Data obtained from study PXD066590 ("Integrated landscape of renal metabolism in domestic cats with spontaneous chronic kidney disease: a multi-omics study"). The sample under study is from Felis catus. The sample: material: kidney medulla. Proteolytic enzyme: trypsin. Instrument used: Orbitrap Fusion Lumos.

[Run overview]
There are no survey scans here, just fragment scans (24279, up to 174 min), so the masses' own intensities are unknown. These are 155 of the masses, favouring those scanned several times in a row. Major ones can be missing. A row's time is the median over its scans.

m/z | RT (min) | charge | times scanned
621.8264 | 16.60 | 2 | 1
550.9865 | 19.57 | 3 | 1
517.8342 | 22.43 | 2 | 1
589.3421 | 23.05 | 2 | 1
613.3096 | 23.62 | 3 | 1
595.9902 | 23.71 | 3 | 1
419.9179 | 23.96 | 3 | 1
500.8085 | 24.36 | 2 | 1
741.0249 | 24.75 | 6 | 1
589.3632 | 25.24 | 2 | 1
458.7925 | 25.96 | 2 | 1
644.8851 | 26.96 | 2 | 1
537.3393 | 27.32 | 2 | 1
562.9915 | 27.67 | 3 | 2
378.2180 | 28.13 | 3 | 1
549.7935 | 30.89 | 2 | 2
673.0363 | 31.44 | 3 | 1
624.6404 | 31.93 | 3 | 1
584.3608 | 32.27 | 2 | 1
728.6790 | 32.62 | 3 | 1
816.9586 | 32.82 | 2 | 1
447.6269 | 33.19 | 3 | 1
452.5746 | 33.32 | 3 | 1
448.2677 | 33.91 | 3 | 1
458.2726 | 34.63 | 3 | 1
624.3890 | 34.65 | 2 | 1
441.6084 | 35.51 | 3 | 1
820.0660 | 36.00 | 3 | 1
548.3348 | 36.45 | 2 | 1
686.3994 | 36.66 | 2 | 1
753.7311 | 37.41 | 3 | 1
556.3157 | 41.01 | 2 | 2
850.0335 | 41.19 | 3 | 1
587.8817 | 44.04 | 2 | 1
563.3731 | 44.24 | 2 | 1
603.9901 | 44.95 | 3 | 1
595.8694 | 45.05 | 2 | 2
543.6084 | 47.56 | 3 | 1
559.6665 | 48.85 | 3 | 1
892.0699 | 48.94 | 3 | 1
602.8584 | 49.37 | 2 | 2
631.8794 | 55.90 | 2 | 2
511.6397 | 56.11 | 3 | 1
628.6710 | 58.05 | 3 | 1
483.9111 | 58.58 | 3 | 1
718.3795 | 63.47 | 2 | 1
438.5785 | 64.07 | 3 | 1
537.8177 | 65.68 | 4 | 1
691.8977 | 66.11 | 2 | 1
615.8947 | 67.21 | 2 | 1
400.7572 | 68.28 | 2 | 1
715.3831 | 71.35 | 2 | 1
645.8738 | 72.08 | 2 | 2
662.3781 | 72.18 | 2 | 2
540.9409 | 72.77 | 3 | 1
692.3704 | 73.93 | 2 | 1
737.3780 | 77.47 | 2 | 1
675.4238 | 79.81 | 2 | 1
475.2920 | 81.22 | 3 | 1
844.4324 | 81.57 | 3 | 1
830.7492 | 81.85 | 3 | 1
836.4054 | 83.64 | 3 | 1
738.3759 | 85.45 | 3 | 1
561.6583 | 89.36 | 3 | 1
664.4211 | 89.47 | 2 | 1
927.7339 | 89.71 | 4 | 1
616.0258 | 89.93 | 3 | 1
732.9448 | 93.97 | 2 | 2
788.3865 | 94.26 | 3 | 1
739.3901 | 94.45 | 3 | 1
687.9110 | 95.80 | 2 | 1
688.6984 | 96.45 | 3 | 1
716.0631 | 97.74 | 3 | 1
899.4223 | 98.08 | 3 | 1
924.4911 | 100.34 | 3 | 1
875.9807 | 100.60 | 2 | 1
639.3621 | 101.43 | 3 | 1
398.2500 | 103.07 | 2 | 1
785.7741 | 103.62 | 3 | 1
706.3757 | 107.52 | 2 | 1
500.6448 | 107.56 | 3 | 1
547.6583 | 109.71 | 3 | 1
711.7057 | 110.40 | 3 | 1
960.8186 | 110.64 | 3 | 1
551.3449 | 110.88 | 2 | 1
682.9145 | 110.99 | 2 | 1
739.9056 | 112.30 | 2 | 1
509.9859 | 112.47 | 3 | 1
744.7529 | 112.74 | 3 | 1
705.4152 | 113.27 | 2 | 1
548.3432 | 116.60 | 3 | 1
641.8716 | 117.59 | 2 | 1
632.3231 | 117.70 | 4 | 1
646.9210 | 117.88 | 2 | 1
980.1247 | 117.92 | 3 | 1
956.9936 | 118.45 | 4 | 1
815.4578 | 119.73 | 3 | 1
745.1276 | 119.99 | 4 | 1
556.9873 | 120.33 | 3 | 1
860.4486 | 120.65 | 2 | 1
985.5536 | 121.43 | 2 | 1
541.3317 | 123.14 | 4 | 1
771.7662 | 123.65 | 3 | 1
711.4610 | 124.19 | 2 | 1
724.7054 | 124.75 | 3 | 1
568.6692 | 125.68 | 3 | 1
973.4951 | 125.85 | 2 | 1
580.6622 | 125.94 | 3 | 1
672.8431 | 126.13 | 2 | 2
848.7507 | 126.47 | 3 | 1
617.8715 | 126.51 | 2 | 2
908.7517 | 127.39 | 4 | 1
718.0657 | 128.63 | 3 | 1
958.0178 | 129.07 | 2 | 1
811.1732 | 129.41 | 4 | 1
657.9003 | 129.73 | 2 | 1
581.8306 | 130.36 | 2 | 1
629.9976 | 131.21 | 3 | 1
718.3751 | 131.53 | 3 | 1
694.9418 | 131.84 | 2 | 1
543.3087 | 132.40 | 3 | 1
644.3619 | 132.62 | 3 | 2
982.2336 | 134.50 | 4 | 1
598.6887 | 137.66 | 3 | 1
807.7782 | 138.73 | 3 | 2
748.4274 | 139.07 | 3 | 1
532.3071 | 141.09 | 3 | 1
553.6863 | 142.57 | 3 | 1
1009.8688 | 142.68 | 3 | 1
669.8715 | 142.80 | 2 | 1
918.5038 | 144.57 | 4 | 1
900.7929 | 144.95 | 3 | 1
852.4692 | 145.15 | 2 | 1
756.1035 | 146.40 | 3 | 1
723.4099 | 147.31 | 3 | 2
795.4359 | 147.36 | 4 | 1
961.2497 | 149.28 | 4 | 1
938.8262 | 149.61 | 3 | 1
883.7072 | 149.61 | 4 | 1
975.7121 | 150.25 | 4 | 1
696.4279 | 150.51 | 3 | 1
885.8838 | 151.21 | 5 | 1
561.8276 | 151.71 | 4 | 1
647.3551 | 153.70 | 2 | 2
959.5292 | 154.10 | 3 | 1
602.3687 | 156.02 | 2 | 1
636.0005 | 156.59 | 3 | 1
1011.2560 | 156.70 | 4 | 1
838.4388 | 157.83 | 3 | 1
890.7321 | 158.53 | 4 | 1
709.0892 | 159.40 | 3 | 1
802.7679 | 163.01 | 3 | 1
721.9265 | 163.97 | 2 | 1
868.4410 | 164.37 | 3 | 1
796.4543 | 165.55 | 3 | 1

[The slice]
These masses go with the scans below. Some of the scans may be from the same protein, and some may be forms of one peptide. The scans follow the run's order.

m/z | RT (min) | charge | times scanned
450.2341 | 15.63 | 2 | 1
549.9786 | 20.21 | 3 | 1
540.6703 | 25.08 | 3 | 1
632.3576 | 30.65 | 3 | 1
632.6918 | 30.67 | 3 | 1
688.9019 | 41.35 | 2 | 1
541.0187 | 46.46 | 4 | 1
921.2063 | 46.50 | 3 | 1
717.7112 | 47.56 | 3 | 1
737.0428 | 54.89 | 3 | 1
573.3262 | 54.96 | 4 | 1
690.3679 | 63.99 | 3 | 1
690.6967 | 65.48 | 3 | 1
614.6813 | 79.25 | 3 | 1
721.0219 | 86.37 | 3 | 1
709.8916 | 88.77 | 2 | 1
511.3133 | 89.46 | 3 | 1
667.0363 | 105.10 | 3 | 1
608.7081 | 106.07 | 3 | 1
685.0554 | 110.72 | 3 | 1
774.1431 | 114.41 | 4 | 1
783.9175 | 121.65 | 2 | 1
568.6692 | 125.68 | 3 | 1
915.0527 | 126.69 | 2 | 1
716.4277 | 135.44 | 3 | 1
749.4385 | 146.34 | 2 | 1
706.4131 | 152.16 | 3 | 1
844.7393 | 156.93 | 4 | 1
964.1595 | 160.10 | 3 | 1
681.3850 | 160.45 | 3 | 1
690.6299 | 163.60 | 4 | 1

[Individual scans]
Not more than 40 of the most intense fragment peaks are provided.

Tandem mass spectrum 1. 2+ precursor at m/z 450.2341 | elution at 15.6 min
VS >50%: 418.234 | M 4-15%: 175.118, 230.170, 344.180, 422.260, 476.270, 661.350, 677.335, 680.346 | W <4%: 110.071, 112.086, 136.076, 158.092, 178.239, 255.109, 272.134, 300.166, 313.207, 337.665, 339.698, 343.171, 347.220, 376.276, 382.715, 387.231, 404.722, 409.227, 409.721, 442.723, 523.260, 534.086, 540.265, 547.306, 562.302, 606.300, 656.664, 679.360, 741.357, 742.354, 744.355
Ions assigned: no ion series assigned
Top candidate: not identified

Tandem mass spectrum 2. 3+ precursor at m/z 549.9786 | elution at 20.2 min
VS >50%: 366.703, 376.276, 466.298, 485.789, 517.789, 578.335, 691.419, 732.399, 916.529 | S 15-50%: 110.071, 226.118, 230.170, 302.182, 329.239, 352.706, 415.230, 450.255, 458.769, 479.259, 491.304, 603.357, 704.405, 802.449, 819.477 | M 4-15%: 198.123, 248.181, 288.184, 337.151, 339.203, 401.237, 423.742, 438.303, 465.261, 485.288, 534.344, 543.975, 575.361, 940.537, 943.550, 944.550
Ions assigned: 376.276: y1 +K[TMT6plex], 491.304: y2 +D, 578.335: y3 +S, 691.419: y4 +L, 819.477: y5 +Q, 916.529: y6 +P, 458.769: y6²⁺, 329.239: b1 +[TMT6plex]-V, 466.298: b2 +H, 603.357: b3 +H, 302.182: b3²⁺, 732.399: b4 +E, 366.703: b4²⁺, 415.230: b5²⁺ +P, 479.259: b6²⁺ +Q, 802.449: y5-NH3, 401.237: y5-H2O²⁺, 450.255: y6-NH3²⁺, 438.303: a2, 575.361: a3, 704.405: a4, 543.975: prec-H2O³⁺, 198.123: internal PQ-CO, 226.118: internal PQ, 339.203: internal PQL, 110.071: imm(H), 230.170: tag ion
Top candidate: [TMT6plex]-VHHEPQLSDK[TMT6plex]
How sure: near certain, 99%
Source protein: Calumenin (CALU, A0ABI7WYY8)

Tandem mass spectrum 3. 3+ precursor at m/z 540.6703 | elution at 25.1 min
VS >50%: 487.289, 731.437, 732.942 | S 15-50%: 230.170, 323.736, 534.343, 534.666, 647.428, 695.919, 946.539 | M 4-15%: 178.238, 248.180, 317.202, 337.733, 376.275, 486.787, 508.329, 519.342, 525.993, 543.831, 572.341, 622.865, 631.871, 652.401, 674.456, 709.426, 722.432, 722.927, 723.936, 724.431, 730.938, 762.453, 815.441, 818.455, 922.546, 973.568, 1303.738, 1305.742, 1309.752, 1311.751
Ions assigned: 376.275: y1 +K[TMT6plex], 534.343: y3 +GT, 647.428: y4 +L, 762.453: y5 +D, 946.539: y7 +PS, 652.401: y8²⁺ +K[TMT6plex], 317.202: b1 +[TMT6plex]-S, 674.456: b2 +K[TMT6plex], 337.733: b2²⁺, 973.568: b5 +PSD, 487.289: b5²⁺, 543.831: b6²⁺ +L, 572.341: b7²⁺ +G, 622.865: b8²⁺ +T, 534.666: prec-H2O³⁺, 230.170: tag ion
Top candidate: [TMT6plex]-SK[TMT6plex]PSDLGTK[TMT6plex]
How sure: near certain, 99%
Source protein: Stress-induced-phosphoprotein 1 (STIP1, A0ABI8AM07)

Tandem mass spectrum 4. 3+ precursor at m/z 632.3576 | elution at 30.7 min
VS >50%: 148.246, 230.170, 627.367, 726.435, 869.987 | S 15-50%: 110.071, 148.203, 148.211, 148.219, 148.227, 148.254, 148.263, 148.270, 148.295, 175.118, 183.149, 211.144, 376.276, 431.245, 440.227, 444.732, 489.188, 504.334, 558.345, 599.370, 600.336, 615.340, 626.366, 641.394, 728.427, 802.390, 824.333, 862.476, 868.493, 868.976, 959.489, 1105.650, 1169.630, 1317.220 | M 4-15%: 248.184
Ions assigned: 376.276: y1 +K[TMT6plex], 504.334: y2 +Q, 641.394: y3 +H, 728.427: y4 +S, 444.732: y5²⁺ +C[Carbamidomethyl], 959.489: y6 +A, 1169.630: y8 +PI, 431.245: b3 +[TMT6plex]-SGG, 627.367: b5 +PV, 726.435: b6 +V, 599.370: a5, 110.071: imm(H), 230.170: tag ion
Top candidate: [TMT6plex]-SGGPVVPIAC[Carbamidomethyl]SHQK[TMT6plex]
How sure: near certain, 99%
Source protein: Guanylin (GUCA2A, A0ABI7ZAF9)

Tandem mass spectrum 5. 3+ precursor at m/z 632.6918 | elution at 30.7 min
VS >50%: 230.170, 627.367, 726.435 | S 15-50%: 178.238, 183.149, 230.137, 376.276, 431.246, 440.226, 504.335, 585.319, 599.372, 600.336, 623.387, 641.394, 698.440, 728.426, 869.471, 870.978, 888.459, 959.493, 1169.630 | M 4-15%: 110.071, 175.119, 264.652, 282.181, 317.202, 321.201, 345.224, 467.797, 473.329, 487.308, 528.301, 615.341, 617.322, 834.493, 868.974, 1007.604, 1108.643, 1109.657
Ions assigned: 376.276: y1 +K[TMT6plex], 504.335: y2 +Q, 641.394: y3 +H, 321.201: y3²⁺, 728.426: y4 +S, 888.459: y5 +C[Carbamidomethyl], 959.493: y6 +A, 1169.630: y8 +PI, 585.319: y8²⁺, 317.202: b1 +[TMT6plex]-S, 431.246: b3 +GG, 528.301: b4 +P, 627.367: b5 +V, 726.435: b6 +V, 1007.604: b9 +PIA, 487.308: y2-NH3, 623.387: y3-H2O, 599.372: a5, 698.440: a6, 282.181: internal PIA, 110.071: imm(H), 230.170: tag ion
Top candidate: [TMT6plex]-SGGPVVPIAC[Carbamidomethyl]SHQK[TMT6plex] selected as M+1
How sure: near certain, 99%
Source protein: Guanylin (GUCA2A, A0ABI7ZAF9)

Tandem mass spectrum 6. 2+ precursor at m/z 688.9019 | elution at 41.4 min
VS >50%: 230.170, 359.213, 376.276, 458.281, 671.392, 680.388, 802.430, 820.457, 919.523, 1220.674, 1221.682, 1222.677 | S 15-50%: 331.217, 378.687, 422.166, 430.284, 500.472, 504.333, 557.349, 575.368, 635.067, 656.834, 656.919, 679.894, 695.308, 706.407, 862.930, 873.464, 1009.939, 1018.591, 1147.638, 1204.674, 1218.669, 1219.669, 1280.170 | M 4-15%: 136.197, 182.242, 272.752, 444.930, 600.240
Ions assigned: 376.276: y1 +K[TMT6plex], 504.333: y2 +Q, 575.368: y3 +A, 706.407: y4 +M, 820.457: y5 +N, 919.523: y6 +V, 1018.591: y7 +V, 359.213: b1 +[TMT6plex]-E, 458.281: b2 +V, 557.349: b3 +V, 671.392: b4 +N, 802.430: b5 +M, 873.464: b6 +A, 331.217: a1, 430.284: a2, 679.894: prec-H2O²⁺, 680.388: prec-NH3²⁺, 230.170: tag ion
Top candidate: [TMT6plex]-EVVNMAQK[TMT6plex]
How sure: near certain, 99%
Source protein: glutathione transferase (GSTA4, A0ABI7YEF1)

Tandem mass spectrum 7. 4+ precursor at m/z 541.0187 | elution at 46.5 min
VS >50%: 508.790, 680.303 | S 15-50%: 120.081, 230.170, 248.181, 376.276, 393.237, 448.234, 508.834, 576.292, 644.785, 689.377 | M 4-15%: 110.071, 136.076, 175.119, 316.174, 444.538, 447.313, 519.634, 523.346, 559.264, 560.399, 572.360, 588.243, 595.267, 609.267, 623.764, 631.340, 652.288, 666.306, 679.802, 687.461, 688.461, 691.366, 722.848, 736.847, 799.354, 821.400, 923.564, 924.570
Ions assigned: 175.119: y1 +R, 448.234: y3 +C[Carbamidomethyl]L, 576.292: y4 +Q, 689.377: y5 +L, 609.267: b9²⁺, 644.785: b10²⁺ +A, 680.303: b11²⁺ +A, 736.847: b12²⁺ +L, 559.264: y4-NH3, 110.071: imm(H), 230.170: tag ion
Top candidate: [TMT6plex]-IC[Carbamidomethyl]GC[Carbamidomethyl]HASDSAALLQC[Carbamidomethyl]LR
How sure: very likely, 90%
Source protein: Carboxylesterase 5A (CES5A, Q8I034)

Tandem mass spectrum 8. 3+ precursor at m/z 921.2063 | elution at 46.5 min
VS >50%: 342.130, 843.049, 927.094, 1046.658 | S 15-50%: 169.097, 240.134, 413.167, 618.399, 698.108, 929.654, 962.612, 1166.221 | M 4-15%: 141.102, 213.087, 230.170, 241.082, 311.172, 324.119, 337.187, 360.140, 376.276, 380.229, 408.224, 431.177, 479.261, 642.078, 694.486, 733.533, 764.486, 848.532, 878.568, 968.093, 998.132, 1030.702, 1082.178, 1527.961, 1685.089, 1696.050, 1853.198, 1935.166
Ions assigned: 376.276: y1 +K[TMT6plex], 733.533: y2 +K[TMT6plex], 929.654: y4 +PV, 1030.702: y5 +T, 694.486: y6²⁺ +K[TMT6plex], 1685.089: y9 +PAE, 843.049: y9²⁺, 878.568: y10²⁺ +A, 1853.198: y11 +P, 927.094: y11²⁺, 962.612: y12²⁺ +A, 998.132: y13²⁺ +A, 1046.658: y14²⁺ +P, 1082.178: y15²⁺ +A, 1166.221: y17²⁺ +PA, 360.140: b3 +[Acetyl]-SET, 431.177: b4 +A, 241.082: b2-H2O, 342.130: b3-H2O, 413.167: b4-H2O, 141.102: internal AP-CO, 169.097: internal AP, 240.134: internal APA, 311.172: internal APAA, 337.187: internal PAAP, 408.224: internal PAAPA, 479.261: internal PAAPAA, 230.170: tag ion
Top candidate: [Acetyl]-SETAPAAPAAPAPAEK[TMT6plex]TPVK[TMT6plex]K[TMT6plex]
How sure: near certain, 99%
Source protein: a variant or close relative of H15 domain-containing protein (H1-3, A0ABI7Y5R8)

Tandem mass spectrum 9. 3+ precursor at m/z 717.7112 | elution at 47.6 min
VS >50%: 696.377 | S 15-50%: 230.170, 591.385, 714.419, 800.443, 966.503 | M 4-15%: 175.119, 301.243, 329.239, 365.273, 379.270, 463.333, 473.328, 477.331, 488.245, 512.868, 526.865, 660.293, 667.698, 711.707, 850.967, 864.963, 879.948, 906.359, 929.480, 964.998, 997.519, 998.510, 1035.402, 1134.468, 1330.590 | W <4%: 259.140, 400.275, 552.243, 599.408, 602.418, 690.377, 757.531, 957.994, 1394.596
Ions assigned: 175.119: y1 +R, 552.243: y4 +EM[Oxidation]T, 1394.596: y12, 329.239: b1 +[TMT6plex]-V, 400.275: b2 +A, 757.531: b3 +K[TMT6plex], 379.270: b3²⁺, 477.331: b5²⁺ +PV, 526.865: b6²⁺ +V, 591.385: b7²⁺ +E, 714.419: b9²⁺ +MD, 800.443: b11²⁺ +GD, 864.963: b12²⁺ +E, 259.140: y2-NH3, 488.245: y4-CH4SO, 660.293: y6-CH4SO, 906.359: y8-CH4SO, 1035.402: y9-CH4SO, 1134.468: y10-CH4SO, 1330.590: y12-CH4SO, 929.480: b13-H2O²⁺, 301.243: a1, 696.377: prec-CH4SO³⁺, 711.707: prec-H2O³⁺, 230.170: tag ion
Top candidate: [TMT6plex]-VAK[TMT6plex]PVVEMDGDEM[Oxidation]TR
How sure: near certain, 99%
Source protein: Isocitrate dehydrogenase [NADP] (IDH2, A0ABI7YM89)

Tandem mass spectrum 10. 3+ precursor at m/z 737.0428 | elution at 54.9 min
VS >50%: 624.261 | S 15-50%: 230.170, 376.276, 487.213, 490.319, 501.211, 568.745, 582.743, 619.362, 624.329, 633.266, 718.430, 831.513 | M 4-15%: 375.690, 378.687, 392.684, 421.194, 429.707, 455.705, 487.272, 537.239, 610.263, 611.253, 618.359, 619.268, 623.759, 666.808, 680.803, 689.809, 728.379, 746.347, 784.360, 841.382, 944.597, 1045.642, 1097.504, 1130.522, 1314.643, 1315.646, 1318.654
Ions assigned: 376.276: y1 +K[TMT6plex], 490.319: y2 +N, 619.362: y3 +E, 718.430: y4 +V, 831.513: y5 +L, 944.597: y6 +L, 1045.642: y7 +T, 487.272: b2 +[TMT6plex]-QE, 624.329: b3 +H, 784.360: b4 +C[Carbamidomethyl], 392.684: b4²⁺, 841.382: b5 +G, 421.194: b5²⁺, 501.211: b6²⁺ +C[Carbamidomethyl], 582.743: b7²⁺ +Y, 633.266: b8²⁺ +T, 689.809: b9²⁺ +L, 746.347: b10²⁺ +L, 624.261: b8-H2O²⁺, 680.803: b9-H2O²⁺, 230.170: tag ion
Top candidate: [TMT6plex]-QEHC[Carbamidomethyl]GC[Carbamidomethyl]YTLLVENK[TMT6plex]
How sure: near certain, 99%
Source protein: Myosin light chain kinase, smooth muscle (MYLK, A0ABI7XTJ0)

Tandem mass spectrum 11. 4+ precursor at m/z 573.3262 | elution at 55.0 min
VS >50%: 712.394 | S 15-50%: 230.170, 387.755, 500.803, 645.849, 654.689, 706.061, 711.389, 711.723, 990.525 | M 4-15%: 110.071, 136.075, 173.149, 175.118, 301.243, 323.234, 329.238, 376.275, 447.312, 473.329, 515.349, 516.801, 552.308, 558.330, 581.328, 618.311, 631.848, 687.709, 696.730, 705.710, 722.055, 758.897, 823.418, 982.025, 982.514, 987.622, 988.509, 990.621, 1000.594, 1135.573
Ions assigned: 175.118: y1 +R, 323.234: y3²⁺ +LK[TMT6plex], 387.755: y4²⁺ +E, 1000.594: y6 +PE, 500.803: y6²⁺, 558.330: y9³⁺ +WK[TMT6plex]E, 654.689: y11³⁺ +C[Carbamidomethyl]E, 329.238: b1 +[TMT6plex]-V, 618.311: b3 +C[Carbamidomethyl]E, 581.328: b5²⁺ +WK[TMT6plex], 645.849: b6²⁺ +E, 758.897: b8²⁺ +PE, 823.418: b9²⁺ +E, 706.061: b11³⁺ +LK[TMT6plex], 515.349: y2-NH3, 301.243: a1, 230.170: tag ion
Top candidate: [TMT6plex]-VC[Carbamidomethyl]EWK[TMT6plex]EPEELK[TMT6plex]R
How sure: near certain, 99%
Source protein: Cysteine sulfinic acid decarboxylase (CSAD, A0ABI8AMP6)

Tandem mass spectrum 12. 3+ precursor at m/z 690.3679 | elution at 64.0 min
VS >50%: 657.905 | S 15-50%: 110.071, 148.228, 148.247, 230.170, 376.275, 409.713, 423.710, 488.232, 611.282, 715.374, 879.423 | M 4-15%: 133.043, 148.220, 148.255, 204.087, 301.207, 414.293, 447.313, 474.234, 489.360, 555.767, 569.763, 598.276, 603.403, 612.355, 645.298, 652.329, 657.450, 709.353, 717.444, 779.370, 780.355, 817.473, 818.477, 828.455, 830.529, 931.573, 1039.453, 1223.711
Ions assigned: 376.275: y1 +K[TMT6plex], 489.360: y2 +L, 603.403: y3 +N, 717.444: y4 +N, 830.529: y5 +I, 931.573: y6 +T, 652.329: b3 +[TMT6plex]-VYC[Carbamidomethyl], 709.353: b4 +G, 423.710: b5²⁺ +H, 488.232: b6²⁺ +E, 569.763: b7²⁺ +Y, 611.282: b8-H2O²⁺, 110.071: imm(H), 133.043: imm(C(cam)), 230.170: tag ion
Top candidate: [TMT6plex]-VYC[Carbamidomethyl]GHEYTINNLK[TMT6plex]
How sure: near certain, 99%
Source protein: Hydroxyacylglutathione hydrolase, mitochondrial (IGFALS, A0ABI7WDT4)

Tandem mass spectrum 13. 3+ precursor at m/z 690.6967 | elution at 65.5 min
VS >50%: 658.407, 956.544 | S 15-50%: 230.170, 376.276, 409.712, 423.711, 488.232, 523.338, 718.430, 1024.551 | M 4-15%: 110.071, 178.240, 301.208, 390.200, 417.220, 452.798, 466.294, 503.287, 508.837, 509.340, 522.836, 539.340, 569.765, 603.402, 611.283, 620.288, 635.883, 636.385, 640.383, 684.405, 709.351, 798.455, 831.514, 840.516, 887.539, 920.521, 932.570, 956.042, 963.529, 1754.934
Relative to scan 12, the neutral mass is about 0.99 Da heavier. Recurring here: scan 12's b4, b5²⁺, b6²⁺, b7²⁺, y1 and y3. Shifted by that mass: that scan's y4 to 718.430, y5 to 831.514, y6 to 932.570.
Ions assigned: 376.276: y1 +K[TMT6plex], 603.402: y3 +NL, 718.430: y4 +N[Deamidated], 831.514: y5 +I, 932.570: y6 +T, 709.351: b4, 423.711: b5²⁺ +H, 488.232: b6²⁺ +E, 569.765: b7²⁺ +Y, 620.288: b8²⁺ +T, 611.283: b8-H2O²⁺, 110.071: imm(H), 230.170: tag ion
Top candidate: [TMT6plex]-VYC[Carbamidomethyl]GHEYTIN[Deamidated]NLK[TMT6plex]
How sure: near certain, 98%
Source protein: Hydroxyacylglutathione hydrolase, mitochondrial (IGFALS, A0ABI7WDT4)

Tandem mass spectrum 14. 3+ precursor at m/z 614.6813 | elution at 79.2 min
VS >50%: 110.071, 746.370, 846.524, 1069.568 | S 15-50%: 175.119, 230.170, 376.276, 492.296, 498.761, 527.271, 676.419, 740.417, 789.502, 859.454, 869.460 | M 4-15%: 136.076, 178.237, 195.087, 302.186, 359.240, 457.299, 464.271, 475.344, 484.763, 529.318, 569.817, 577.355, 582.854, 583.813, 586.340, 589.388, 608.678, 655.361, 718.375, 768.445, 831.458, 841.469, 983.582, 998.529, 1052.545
Ions assigned: 376.276: y1 +K[TMT6plex], 475.344: y2 +V, 589.388: y3 +N, 676.419: y4 +S, 789.502: y5 +L, 846.524: y6 +G, 983.582: y7 +H, 492.296: y7²⁺, 529.318: b3 +[TMT6plex]-DLA, 586.340: b4 +G, 746.370: b5 +C[Carbamidomethyl], 859.454: b6 +I, 498.761: b7²⁺ +H, 527.271: b8²⁺ +G, 583.813: b9²⁺ +L, 740.417: y12-H2O²⁺, 718.375: a5, 831.458: a6, 608.678: prec-H2O³⁺, 195.087: internal HG, 110.071: imm(H), 230.170: tag ion
Top candidate: [TMT6plex]-DLAGC[Carbamidomethyl]IHGLSNVK[TMT6plex]
How sure: near certain, 99%
Source protein: Isocitrate dehydrogenase [NADP] (IDH2, A0ABI7YM89)

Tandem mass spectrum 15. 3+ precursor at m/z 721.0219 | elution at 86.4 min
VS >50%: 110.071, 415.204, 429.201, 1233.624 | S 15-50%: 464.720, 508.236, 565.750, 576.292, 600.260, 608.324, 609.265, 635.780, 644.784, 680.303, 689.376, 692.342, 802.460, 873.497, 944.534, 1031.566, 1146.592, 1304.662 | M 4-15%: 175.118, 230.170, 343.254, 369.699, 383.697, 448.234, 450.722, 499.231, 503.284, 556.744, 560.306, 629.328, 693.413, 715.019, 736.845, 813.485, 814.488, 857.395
Same neutral mass as scan 7, in a different charge state, but 40 min later. The peaks in common include scan 7's b9²⁺, b10²⁺, b11²⁺, b12²⁺, y1, y3, y4 and y5.
Ions assigned: 175.118: y1 +R, 448.234: y3 +C[Carbamidomethyl]L, 576.292: y4 +Q, 689.376: y5 +L, 802.460: y6 +L, 873.497: y7 +A, 944.534: y8 +A, 1031.566: y9 +S, 1146.592: y10 +D, 1233.624: y11 +S, 1304.662: y12 +A, 343.254: b1 +[TMT6plex]-I, 503.284: b2 +C[Carbamidomethyl], 560.306: b3 +G, 857.395: b5 +C[Carbamidomethyl]H, 429.201: b5²⁺, 464.720: b6²⁺ +A, 508.236: b7²⁺ +S, 565.750: b8²⁺ +D, 609.265: b9²⁺ +S, 644.784: b10²⁺ +A, 680.303: b11²⁺ +A, 736.845: b12²⁺ +L, 499.231: b7-H2O²⁺, 556.744: b8-H2O²⁺, 600.260: b9-H2O²⁺, 635.780: b10-H2O²⁺, 715.019: prec-H2O³⁺, 110.071: imm(H), 230.170: tag ion
Top candidate: [TMT6plex]-IC[Carbamidomethyl]GC[Carbamidomethyl]HASDSAALLQC[Carbamidomethyl]LR
How sure: near certain, 99%
Source protein: Carboxylesterase 5A (CES5A, Q8I034)

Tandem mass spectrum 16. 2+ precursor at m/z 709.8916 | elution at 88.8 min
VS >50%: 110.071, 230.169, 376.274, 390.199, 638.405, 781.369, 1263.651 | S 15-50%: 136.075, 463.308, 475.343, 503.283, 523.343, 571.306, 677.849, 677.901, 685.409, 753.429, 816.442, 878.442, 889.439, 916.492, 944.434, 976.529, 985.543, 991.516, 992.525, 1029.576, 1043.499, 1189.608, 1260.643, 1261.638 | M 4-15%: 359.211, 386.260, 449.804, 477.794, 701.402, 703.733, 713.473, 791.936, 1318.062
Ions assigned: 376.274: y1 +K[TMT6plex], 475.343: y2 +V, 638.405: y3 +Y, 753.429: y4 +D, 916.492: y5 +Y, 1029.576: y6 +I, 390.199: b1 +[TMT6plex]-C[Carbamidomethyl], 503.283: b2 +I, 781.369: b4 +YD, 944.434: b5 +Y, 1043.499: b6 +V, 136.075: imm(Y), 230.169: tag ion
Top candidate: [TMT6plex]-C[Carbamidomethyl]IYDYVK[TMT6plex]
How sure: near certain, 99%
Source protein: Cubilin (CUBN, A0ABI7YTC7)

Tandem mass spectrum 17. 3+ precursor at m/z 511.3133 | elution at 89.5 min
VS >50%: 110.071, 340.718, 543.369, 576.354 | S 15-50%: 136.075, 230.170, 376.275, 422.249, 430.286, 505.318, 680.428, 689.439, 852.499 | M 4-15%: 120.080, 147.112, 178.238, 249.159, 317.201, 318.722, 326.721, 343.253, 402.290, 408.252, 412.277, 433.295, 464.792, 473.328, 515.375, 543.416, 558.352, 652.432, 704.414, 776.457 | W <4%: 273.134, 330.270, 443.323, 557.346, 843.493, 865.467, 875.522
Ions assigned: 376.275: y1 +K[TMT6plex], 505.318: y2 +E, 576.354: y3 +A, 689.439: y4 +I, 852.499: y5 +Y, 317.201: b1 +[TMT6plex]-S, 430.286: b2 +I, 543.369: b3 +L, 680.428: b4 +H, 340.718: b4²⁺, 843.493: b5 +Y, 422.249: b5²⁺, 412.277: b2-H2O, 402.290: a2, 515.375: a3, 652.432: a4, 110.071: imm(H), 136.075: imm(Y), 230.170: tag ion
Top candidate: [TMT6plex]-SILHYIAEK[TMT6plex]
How sure: near certain, 99%
Source protein: glutathione transferase (GSTA4, A0ABI7YEF1)

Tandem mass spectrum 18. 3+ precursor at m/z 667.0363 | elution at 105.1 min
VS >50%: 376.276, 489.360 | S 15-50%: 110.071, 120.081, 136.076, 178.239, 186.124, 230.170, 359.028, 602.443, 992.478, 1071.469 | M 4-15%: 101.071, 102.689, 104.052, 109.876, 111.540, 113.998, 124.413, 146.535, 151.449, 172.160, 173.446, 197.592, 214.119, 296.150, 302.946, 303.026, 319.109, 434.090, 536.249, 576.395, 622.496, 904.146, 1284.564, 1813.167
Ions assigned: 376.276: y1 +K[TMT6plex], 489.360: y2 +L, 602.443: y3 +L, 214.119: b2 +NV, 992.478: b9, 1284.564: b11 +YE, 186.124: a2, 101.071: imm(Q), 110.071: imm(H), 136.076: imm(Y), 230.170: tag ion
Top candidate: NVQAWHAGQYEILLK[TMT6plex]
How sure: very likely, 90%
Source protein: Myosin light chain kinase, smooth muscle (MYLK, A0ABI7XTJ0)

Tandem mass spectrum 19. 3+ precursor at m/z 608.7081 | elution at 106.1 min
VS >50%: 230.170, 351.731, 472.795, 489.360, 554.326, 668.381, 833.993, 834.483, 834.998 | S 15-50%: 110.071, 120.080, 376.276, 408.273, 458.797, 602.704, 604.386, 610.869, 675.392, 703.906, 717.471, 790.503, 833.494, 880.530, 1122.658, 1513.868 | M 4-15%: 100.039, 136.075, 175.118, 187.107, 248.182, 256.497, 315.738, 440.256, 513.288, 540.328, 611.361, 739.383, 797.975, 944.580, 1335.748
Ions assigned: 376.276: y1 +K[TMT6plex], 489.360: y2 +L, 604.386: y3 +D, 717.471: y4 +L, 880.530: y5 +Y, 1122.658: y7 +LE, 351.731: b2²⁺ +[TMT6plex]-K[TMT6plex]D, 408.273: b3²⁺ +L, 944.580: b4 +E, 472.795: b4²⁺, 554.326: b5²⁺ +Y, 610.869: b6²⁺ +L, 1335.748: b7 +D, 668.381: b7²⁺, 602.704: prec-H2O³⁺, 136.075: imm(Y), 230.170: tag ion
Top candidate: [TMT6plex]-K[TMT6plex]DLEYLDLK[TMT6plex]
How sure: near certain, 99%
Source protein: Pleckstrin homology domain containing A7 (PLEKHA5, A0ABI7XND1)

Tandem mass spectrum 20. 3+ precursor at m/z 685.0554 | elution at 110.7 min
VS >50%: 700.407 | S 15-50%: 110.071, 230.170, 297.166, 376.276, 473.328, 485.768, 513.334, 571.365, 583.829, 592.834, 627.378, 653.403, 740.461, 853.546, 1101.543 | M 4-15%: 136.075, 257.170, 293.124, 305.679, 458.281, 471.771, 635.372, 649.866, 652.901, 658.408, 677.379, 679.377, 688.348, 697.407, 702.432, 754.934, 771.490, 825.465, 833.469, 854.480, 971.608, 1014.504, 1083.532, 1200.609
Ions assigned: 376.276: y1 +K[TMT6plex], 513.334: y2 +H, 257.170: y2²⁺, 627.378: y3 +N, 740.461: y4 +L, 853.546: y5 +L, 677.379: y10²⁺, 458.281: b2 +[TMT6plex]-DL, 571.365: b3 +L, 700.407: b4 +E, 854.480: b6 +PG, 1014.504: b7 +C[Carbamidomethyl], 1101.543: b8 +S, 1200.609: b9 +V, 305.679: y3-NH3²⁺, 1083.532: b8-H2O, 679.377: prec-NH3³⁺, 110.071: imm(H), 230.170: tag ion
Top candidate: [TMT6plex]-DLLEPGC[Carbamidomethyl]SVLLNHK[TMT6plex]
How sure: near certain, 99%
Source protein: AAA+ ATPase domain-containing protein (PSMC1, A0ABI7X944)

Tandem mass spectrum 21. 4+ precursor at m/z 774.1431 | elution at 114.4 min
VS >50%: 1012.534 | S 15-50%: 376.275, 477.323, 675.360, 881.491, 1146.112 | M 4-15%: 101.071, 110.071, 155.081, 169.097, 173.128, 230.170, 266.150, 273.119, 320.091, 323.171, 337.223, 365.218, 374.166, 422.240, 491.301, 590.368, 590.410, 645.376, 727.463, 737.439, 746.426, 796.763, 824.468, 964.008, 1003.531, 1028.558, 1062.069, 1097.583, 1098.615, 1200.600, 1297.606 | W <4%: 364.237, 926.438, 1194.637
Ions assigned: no ion series assigned
Top candidate: no confident match

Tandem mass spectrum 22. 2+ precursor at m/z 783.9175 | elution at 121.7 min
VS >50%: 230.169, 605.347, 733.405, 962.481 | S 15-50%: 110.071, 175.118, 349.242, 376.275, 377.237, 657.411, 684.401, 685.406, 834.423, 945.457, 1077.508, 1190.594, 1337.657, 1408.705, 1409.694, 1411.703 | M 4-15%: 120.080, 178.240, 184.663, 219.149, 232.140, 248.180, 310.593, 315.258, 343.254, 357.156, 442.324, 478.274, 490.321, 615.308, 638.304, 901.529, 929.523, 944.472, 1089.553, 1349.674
Ions assigned: 175.118: y1 +R, 232.140: y2 +G, 478.274: y4 +FV, 638.304: y5 +C[Carbamidomethyl], 834.423: y7 +PV, 962.481: y8 +Q, 1077.508: y9 +D, 1190.594: y10 +I, 377.237: b1 +[TMT6plex]-F, 490.321: b2 +I, 605.347: b3 +D, 733.405: b4 +Q, 929.523: b6 +PV, 1089.553: b7 +C[Carbamidomethyl], 945.457: y8-NH3, 349.242: a1, 901.529: a6, 357.156: internal PVC[Carbamidomethyl], 120.080: imm(F), 230.169: tag ion
Top candidate: [TMT6plex]-FIDQPVC[Carbamidomethyl]FVGR
How sure: near certain, 99%
Source protein: Replication protein A3 (RPA3, A0ABI7WGD0)

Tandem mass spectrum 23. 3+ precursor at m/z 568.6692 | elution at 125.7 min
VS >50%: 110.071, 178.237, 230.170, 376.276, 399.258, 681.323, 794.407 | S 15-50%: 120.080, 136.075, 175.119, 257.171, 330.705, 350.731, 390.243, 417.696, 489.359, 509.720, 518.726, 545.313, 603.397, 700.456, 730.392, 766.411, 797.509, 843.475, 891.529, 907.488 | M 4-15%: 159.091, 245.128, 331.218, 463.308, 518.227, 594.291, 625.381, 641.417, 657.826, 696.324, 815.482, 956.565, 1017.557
Ions assigned: 376.276: y1 +K[TMT6plex], 489.359: y2 +I, 603.397: y3 +N, 700.456: y4 +P, 350.731: y4²⁺, 797.509: y5 +P, 399.258: y5²⁺, 594.291: b3 +[TMT6plex]-FC[Carbamidomethyl]G, 681.323: b4 +S, 794.407: b5 +I, 907.488: b6 +L, 766.411: a5, 120.080: imm(F), 230.170: tag ion
Top candidate: [TMT6plex]-FC[Carbamidomethyl]GSILPPNIK[TMT6plex]
How sure: near certain, 99%
Source protein: Cubilin (CUBN, A0ABI7YTC7)

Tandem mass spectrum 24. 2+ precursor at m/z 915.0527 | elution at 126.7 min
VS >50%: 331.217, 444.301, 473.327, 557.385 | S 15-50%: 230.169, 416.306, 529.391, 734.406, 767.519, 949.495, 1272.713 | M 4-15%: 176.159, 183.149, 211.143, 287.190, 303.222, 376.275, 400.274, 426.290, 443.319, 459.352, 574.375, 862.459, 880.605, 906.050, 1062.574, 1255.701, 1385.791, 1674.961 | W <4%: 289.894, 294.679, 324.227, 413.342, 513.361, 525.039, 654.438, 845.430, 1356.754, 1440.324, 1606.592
Ions assigned: 376.275: y1 +K[TMT6plex], 473.327: y2 +P, 574.375: y3 +T, 734.406: y4 +C[Carbamidomethyl], 862.459: y5 +Q, 949.495: y6 +S, 1062.574: y7 +I, 1272.713: y9 +PL, 1385.791: y10 +I, 331.217: b1 +[TMT6plex]-T, 444.301: b2 +I, 557.385: b3 +I, 654.438: b4 +P, 767.519: b5 +L, 880.605: b6 +I, 845.430: y5-NH3, 426.290: b2-H2O, 303.222: a1, 416.306: a2, 529.391: a3, 906.050: prec-H2O²⁺, 183.149: internal IP-CO, 211.143: internal IP, 324.227: internal IIP, 230.169: tag ion
Top candidate: [TMT6plex]-TIIPLISQC[Carbamidomethyl]TPK[TMT6plex]
How sure: near certain, 99%
Source protein: Malate dehydrogenase, mitochondrial (MDH2, K0J107)

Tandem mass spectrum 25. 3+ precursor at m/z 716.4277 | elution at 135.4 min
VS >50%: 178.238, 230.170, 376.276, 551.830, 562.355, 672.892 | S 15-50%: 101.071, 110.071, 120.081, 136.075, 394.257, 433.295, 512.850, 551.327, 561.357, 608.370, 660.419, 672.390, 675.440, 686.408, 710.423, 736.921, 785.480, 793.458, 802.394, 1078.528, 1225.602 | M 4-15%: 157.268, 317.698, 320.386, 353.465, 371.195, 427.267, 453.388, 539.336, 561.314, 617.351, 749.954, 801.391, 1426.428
Ions assigned: 376.276: y1 +K[TMT6plex], 562.355: y2 +W, 675.440: y3 +L, 394.257: b3²⁺ +[TMT6plex]-K[TMT6plex]EA, 551.830: b6²⁺ +ISD, 608.370: b7²⁺ +L, 672.892: b8²⁺ +E, 736.921: b9²⁺ +Q, 793.458: b10²⁺ +L, 710.423: prec-H2O³⁺, 371.195: internal LEQ, 101.071: imm(Q), 230.170: tag ion
Top candidate: [TMT6plex]-K[TMT6plex]EAISDLEQLWK[TMT6plex]
How sure: near certain, 99%
Source protein: Signal recognition particle subunit SRP72 (SRP72, A0ABI7W306)

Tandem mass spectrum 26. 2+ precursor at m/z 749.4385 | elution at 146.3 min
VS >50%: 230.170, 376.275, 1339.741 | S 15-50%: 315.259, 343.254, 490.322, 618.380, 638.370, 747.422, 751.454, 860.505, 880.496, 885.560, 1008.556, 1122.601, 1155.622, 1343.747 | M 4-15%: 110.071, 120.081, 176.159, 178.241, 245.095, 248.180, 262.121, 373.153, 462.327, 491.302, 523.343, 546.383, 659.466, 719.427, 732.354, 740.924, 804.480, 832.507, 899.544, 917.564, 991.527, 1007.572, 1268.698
Ions assigned: 376.275: y1 +K[TMT6plex], 491.302: y2 +D, 638.370: y3 +F, 751.454: y4 +I, 880.496: y5 +E, 1008.556: y6 +Q, 1155.622: y7 +F, 343.254: b1 +[TMT6plex]-I, 490.322: b2 +F, 618.380: b3 +Q, 747.422: b4 +E, 860.505: b5 +I, 1007.572: b6 +F, 1122.601: b7 +D, 991.527: y6-NH3, 315.259: a1, 462.327: a2, 719.427: a4, 832.507: a5, 740.924: prec-NH3²⁺, 120.081: imm(F), 230.170: tag ion
Top candidate: [TMT6plex]-IFQEIFDK[TMT6plex]
How sure: near certain, 99%
Source protein: Isocitrate dehydrogenase [NADP] (IDH2, A0ABI7YM89)

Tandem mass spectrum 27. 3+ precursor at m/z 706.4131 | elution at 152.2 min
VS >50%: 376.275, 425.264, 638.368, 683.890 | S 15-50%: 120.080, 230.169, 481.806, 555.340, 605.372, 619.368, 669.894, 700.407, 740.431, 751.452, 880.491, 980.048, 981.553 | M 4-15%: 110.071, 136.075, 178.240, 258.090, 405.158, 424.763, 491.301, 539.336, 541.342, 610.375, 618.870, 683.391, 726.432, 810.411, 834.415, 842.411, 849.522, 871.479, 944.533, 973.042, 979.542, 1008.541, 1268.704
Against scan 26, this peptide measures about 619.36 Da heavier. Shared peaks include that scan's y1, y2, y3, y4 and y5.
Ions assigned: 376.275: y1 +K[TMT6plex], 491.301: y2 +D, 638.368: y3 +F, 751.452: y4 +I, 880.491: y5 +E, 1268.704: y8 +IFQ, 849.522: b3 +[TMT6plex]-FK[TMT6plex]D, 425.264: b3²⁺, 481.806: b4²⁺ +I, 555.340: b5²⁺ +F, 619.368: b6²⁺ +Q, 683.890: b7²⁺ +E, 740.431: b8²⁺ +I, 871.479: b10²⁺ +FD, 700.407: prec-H2O³⁺, 120.080: imm(F), 230.169: tag ion
Top candidate: [TMT6plex]-FK[TMT6plex]DIFQEIFDK[TMT6plex]
How sure: near certain, 99%
Source protein: Isocitrate dehydrogenase [NADP] (IDH2, A0ABI7YM89)

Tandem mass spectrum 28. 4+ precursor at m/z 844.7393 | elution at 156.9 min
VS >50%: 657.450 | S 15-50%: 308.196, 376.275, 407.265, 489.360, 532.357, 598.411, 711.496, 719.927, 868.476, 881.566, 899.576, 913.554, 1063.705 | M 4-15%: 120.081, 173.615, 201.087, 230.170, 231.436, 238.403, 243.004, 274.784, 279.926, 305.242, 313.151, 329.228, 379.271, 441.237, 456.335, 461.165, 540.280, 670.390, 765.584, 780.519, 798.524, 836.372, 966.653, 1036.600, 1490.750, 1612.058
Ions assigned: 376.275: y1 +K[TMT6plex], 489.360: y2 +I, 657.450: y4 +PA, 329.228: y4²⁺, 966.653: y7 +PLV, 1063.705: y8 +P, 532.357: y8²⁺, 456.335: b2 +[TMT6plex]-LI, 598.411: b4 +AA, 711.496: b5 +L, 798.524: b6 +S, 899.576: b7 +T, 780.519: b6-H2O, 881.566: b7-H2O, 308.196: internal LPP, 313.151: internal PSQ, 407.265: internal PPLV, 540.280: internal PSQQV, 230.170: tag ion
Top candidate: [TMT6plex]-LIAALSTPSQQVQESVASC[Carbamidomethyl]LPPLVPAIK[TMT6plex]
How sure: very likely, 90%
Source protein: TOG domain-containing protein (GCN1, A0ABI7ZU50)

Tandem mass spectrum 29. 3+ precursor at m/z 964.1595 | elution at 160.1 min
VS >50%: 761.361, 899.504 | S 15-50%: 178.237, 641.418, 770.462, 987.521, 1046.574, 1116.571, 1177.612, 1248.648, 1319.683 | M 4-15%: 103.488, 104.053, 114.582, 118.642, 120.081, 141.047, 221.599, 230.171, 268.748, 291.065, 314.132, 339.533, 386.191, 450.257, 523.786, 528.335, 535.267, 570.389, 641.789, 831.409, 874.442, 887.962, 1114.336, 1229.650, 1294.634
Ions assigned: 535.267: y4, 761.361: y6 +PE, 874.442: y7 +I, 987.521: y8 +L, 1116.571: y9 +E, 1229.650: y10 +L, 528.335: b3 +[TMT6plex]-LAN, 641.418: b4 +L, 770.462: b5 +E, 899.504: b6 +E, 1046.574: b7 +F, 1177.612: b8 +M, 1248.648: b9 +A, 1319.683: b10 +A, 314.132: internal PES, 104.053: imm(M), 120.081: imm(F), 230.171: tag ion
Top candidate: [TMT6plex]-LANLEEFMAANNNLELIPESLC[Carbamidomethyl]R
How sure: near certain, 99%
Source protein: FLII actin remodeling protein (FLII, A0ABI8AFV7)

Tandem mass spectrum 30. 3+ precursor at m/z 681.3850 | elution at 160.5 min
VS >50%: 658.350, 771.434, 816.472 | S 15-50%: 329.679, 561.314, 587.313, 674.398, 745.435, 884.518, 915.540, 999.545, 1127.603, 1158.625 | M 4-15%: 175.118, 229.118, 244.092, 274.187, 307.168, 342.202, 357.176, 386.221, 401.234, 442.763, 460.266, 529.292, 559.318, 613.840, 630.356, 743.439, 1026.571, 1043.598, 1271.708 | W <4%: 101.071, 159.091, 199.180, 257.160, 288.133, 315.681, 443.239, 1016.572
Ions assigned: 175.118: y1 +R, 274.187: y2 +V, 460.266: y3 +W, 561.314: y4 +T, 674.398: y5 +L, 745.435: y6 +A, 816.472: y7 +A, 915.540: y8 +V, 1043.598: y9 +Q, 1158.625: y10 +D, 1271.708: y11 +L, 401.234: b2 +[TMT6plex]-GN, 587.313: b3 +W, 658.350: b4 +A, 771.434: b5 +L, 884.518: b6 +L, 999.545: b7 +D, 1127.603: b8 +Q, 257.160: y2-NH3, 443.239: y3-NH3, 1026.571: y9-NH3, 559.318: a3, 630.356: a4, 743.439: a5, 229.118: internal LD, 244.092: internal DQ, 288.133: internal TW, 342.202: internal LLD, 357.176: internal LDQ, 101.071: imm(Q), 159.091: imm(W)
Top candidate: [TMT6plex]-GNWALLDQVAALTWVR
How sure: near certain, 99%
Source protein: Carboxylesterase 5A (CES5A, Q8I034)

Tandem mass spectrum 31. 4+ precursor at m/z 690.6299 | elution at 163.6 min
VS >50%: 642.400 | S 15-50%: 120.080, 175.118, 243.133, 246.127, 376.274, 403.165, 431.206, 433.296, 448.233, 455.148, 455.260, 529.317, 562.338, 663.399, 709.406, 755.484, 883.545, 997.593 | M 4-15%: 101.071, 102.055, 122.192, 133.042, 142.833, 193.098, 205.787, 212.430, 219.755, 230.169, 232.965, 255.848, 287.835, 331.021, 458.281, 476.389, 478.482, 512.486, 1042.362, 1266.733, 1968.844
Ions assigned: 376.274: y1 +K[TMT6plex], 433.296: y2 +G, 562.338: y3 +E, 709.406: y4 +F, 458.281: b2 +[TMT6plex]-VE, 529.317: b3 +A, 642.400: b4 +I, 755.484: b5 +L, 883.545: b6 +Q, 997.593: b7 +N, 243.133: internal LE, 455.260: internal LQNV, 101.071: imm(Q), 102.055: imm(E), 120.080: imm(F), 230.169: tag ion
Top candidate: [TMT6plex]-VEAILQNVQGLEQAVDNFEGK[TMT6plex]
How sure: near certain, 99%
Source protein: BAG cochaperone 3 (BAG3, A0ABI7WYZ1)

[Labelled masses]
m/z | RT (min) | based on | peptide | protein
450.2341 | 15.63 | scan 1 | not assigned | -
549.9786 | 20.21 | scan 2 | [TMT6plex]-VHHEPQLSDK[TMT6plex] | CALU
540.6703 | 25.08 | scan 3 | [TMT6plex]-SK[TMT6plex]PSDLGTK[TMT6plex] | STIP1
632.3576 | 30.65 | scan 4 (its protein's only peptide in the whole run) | [TMT6plex]-SGGPVVPIAC[Carbamidomethyl]SHQK[TMT6plex] | GUCA2A (rests on one peptide)
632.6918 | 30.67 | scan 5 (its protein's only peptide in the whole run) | [TMT6plex]-SGGPVVPIAC[Carbamidomethyl]SHQK[TMT6plex] selected as M+1 | GUCA2A (rests on one peptide)
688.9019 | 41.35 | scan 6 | [TMT6plex]-EVVNMAQK[TMT6plex] | GSTA4
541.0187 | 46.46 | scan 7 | [TMT6plex]-IC[Carbamidomethyl]GC[Carbamidomethyl]HASDSAALLQC[Carbamidomethyl]LR | CES5A
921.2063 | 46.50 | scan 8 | [Acetyl]-SETAPAAPAAPAPAEK[TMT6plex]TPVK[TMT6plex]K[TMT6plex] | a variant or close relative of H1-3
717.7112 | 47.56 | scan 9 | [TMT6plex]-VAK[TMT6plex]PVVEMDGDEM[Oxidation]TR | IDH2
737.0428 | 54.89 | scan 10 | [TMT6plex]-QEHC[Carbamidomethyl]GC[Carbamidomethyl]YTLLVENK[TMT6plex] | MYLK
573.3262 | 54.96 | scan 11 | [TMT6plex]-VC[Carbamidomethyl]EWK[TMT6plex]EPEELK[TMT6plex]R | CSAD
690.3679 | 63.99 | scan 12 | [TMT6plex]-VYC[Carbamidomethyl]GHEYTINNLK[TMT6plex] | IGFALS
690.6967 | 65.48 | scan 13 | [TMT6plex]-VYC[Carbamidomethyl]GHEYTIN[Deamidated]NLK[TMT6plex] | IGFALS
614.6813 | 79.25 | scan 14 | [TMT6plex]-DLAGC[Carbamidomethyl]IHGLSNVK[TMT6plex] | IDH2
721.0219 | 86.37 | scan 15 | [TMT6plex]-IC[Carbamidomethyl]GC[Carbamidomethyl]HASDSAALLQC[Carbamidomethyl]LR | CES5A
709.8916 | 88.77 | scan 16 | [TMT6plex]-C[Carbamidomethyl]IYDYVK[TMT6plex] | CUBN
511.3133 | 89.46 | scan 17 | [TMT6plex]-SILHYIAEK[TMT6plex] | GSTA4
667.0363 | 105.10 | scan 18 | NVQAWHAGQYEILLK[TMT6plex] | MYLK
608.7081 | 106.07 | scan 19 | [TMT6plex]-K[TMT6plex]DLEYLDLK[TMT6plex] | PLEKHA5
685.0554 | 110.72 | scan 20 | [TMT6plex]-DLLEPGC[Carbamidomethyl]SVLLNHK[TMT6plex] | PSMC1
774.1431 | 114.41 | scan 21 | not assigned | -
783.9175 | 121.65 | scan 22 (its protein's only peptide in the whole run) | [TMT6plex]-FIDQPVC[Carbamidomethyl]FVGR | RPA3 (rests on one peptide)
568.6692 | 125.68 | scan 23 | [TMT6plex]-FC[Carbamidomethyl]GSILPPNIK[TMT6plex] | CUBN
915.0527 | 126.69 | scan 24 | [TMT6plex]-TIIPLISQC[Carbamidomethyl]TPK[TMT6plex] | MDH2
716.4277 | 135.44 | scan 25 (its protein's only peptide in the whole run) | [TMT6plex]-K[TMT6plex]EAISDLEQLWK[TMT6plex] | SRP72 (rests on one peptide)
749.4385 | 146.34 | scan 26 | [TMT6plex]-IFQEIFDK[TMT6plex] | IDH2
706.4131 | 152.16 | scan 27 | [TMT6plex]-FK[TMT6plex]DIFQEIFDK[TMT6plex] | IDH2
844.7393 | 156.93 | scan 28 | [TMT6plex]-LIAALSTPSQQVQESVASC[Carbamidomethyl]LPPLVPAIK[TMT6plex] | GCN1
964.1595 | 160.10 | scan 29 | [TMT6plex]-LANLEEFMAANNNLELIPESLC[Carbamidomethyl]R | FLII
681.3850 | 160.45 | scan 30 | [TMT6plex]-GNWALLDQVAALTWVR | CES5A
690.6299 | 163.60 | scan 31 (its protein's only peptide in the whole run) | [TMT6plex]-VEAILQNVQGLEQAVDNFEGK[TMT6plex] | BAG3 (rests on one peptide)

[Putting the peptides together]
- Scans 6 and 17: 2 peptides of glutathione transferase (GSTA4, A0ABI7YEF1). These scans cover residues 70-78 and 120-127 of its 222 residues.
- Scans 7, 15 and 30: 2 peptides of Carboxylesterase 5A (CES5A, Q8I034). These scans cover residues 192-207 and 278-294 of its 545 residues.
- Scans 9, 14, 26 and 27: 4 peptides of Isocitrate dehydrogenase [NADP] (IDH2, A0ABI7YM89). These scans cover residues 46-60, 262-272 and 414-426 of its 452 residues.
- Scans 10 and 18: 2 peptides of Myosin light chain kinase, smooth muscle (MYLK, A0ABI7XTJ0). These scans cover residues 794-808 and 1433-1446 of its 2047 residues.
- Scans 16 and 23: 2 peptides of Cubilin (CUBN, A0ABI7YTC7). These scans cover residues 3109-3119 and 3212-3218 of its 3620 residues.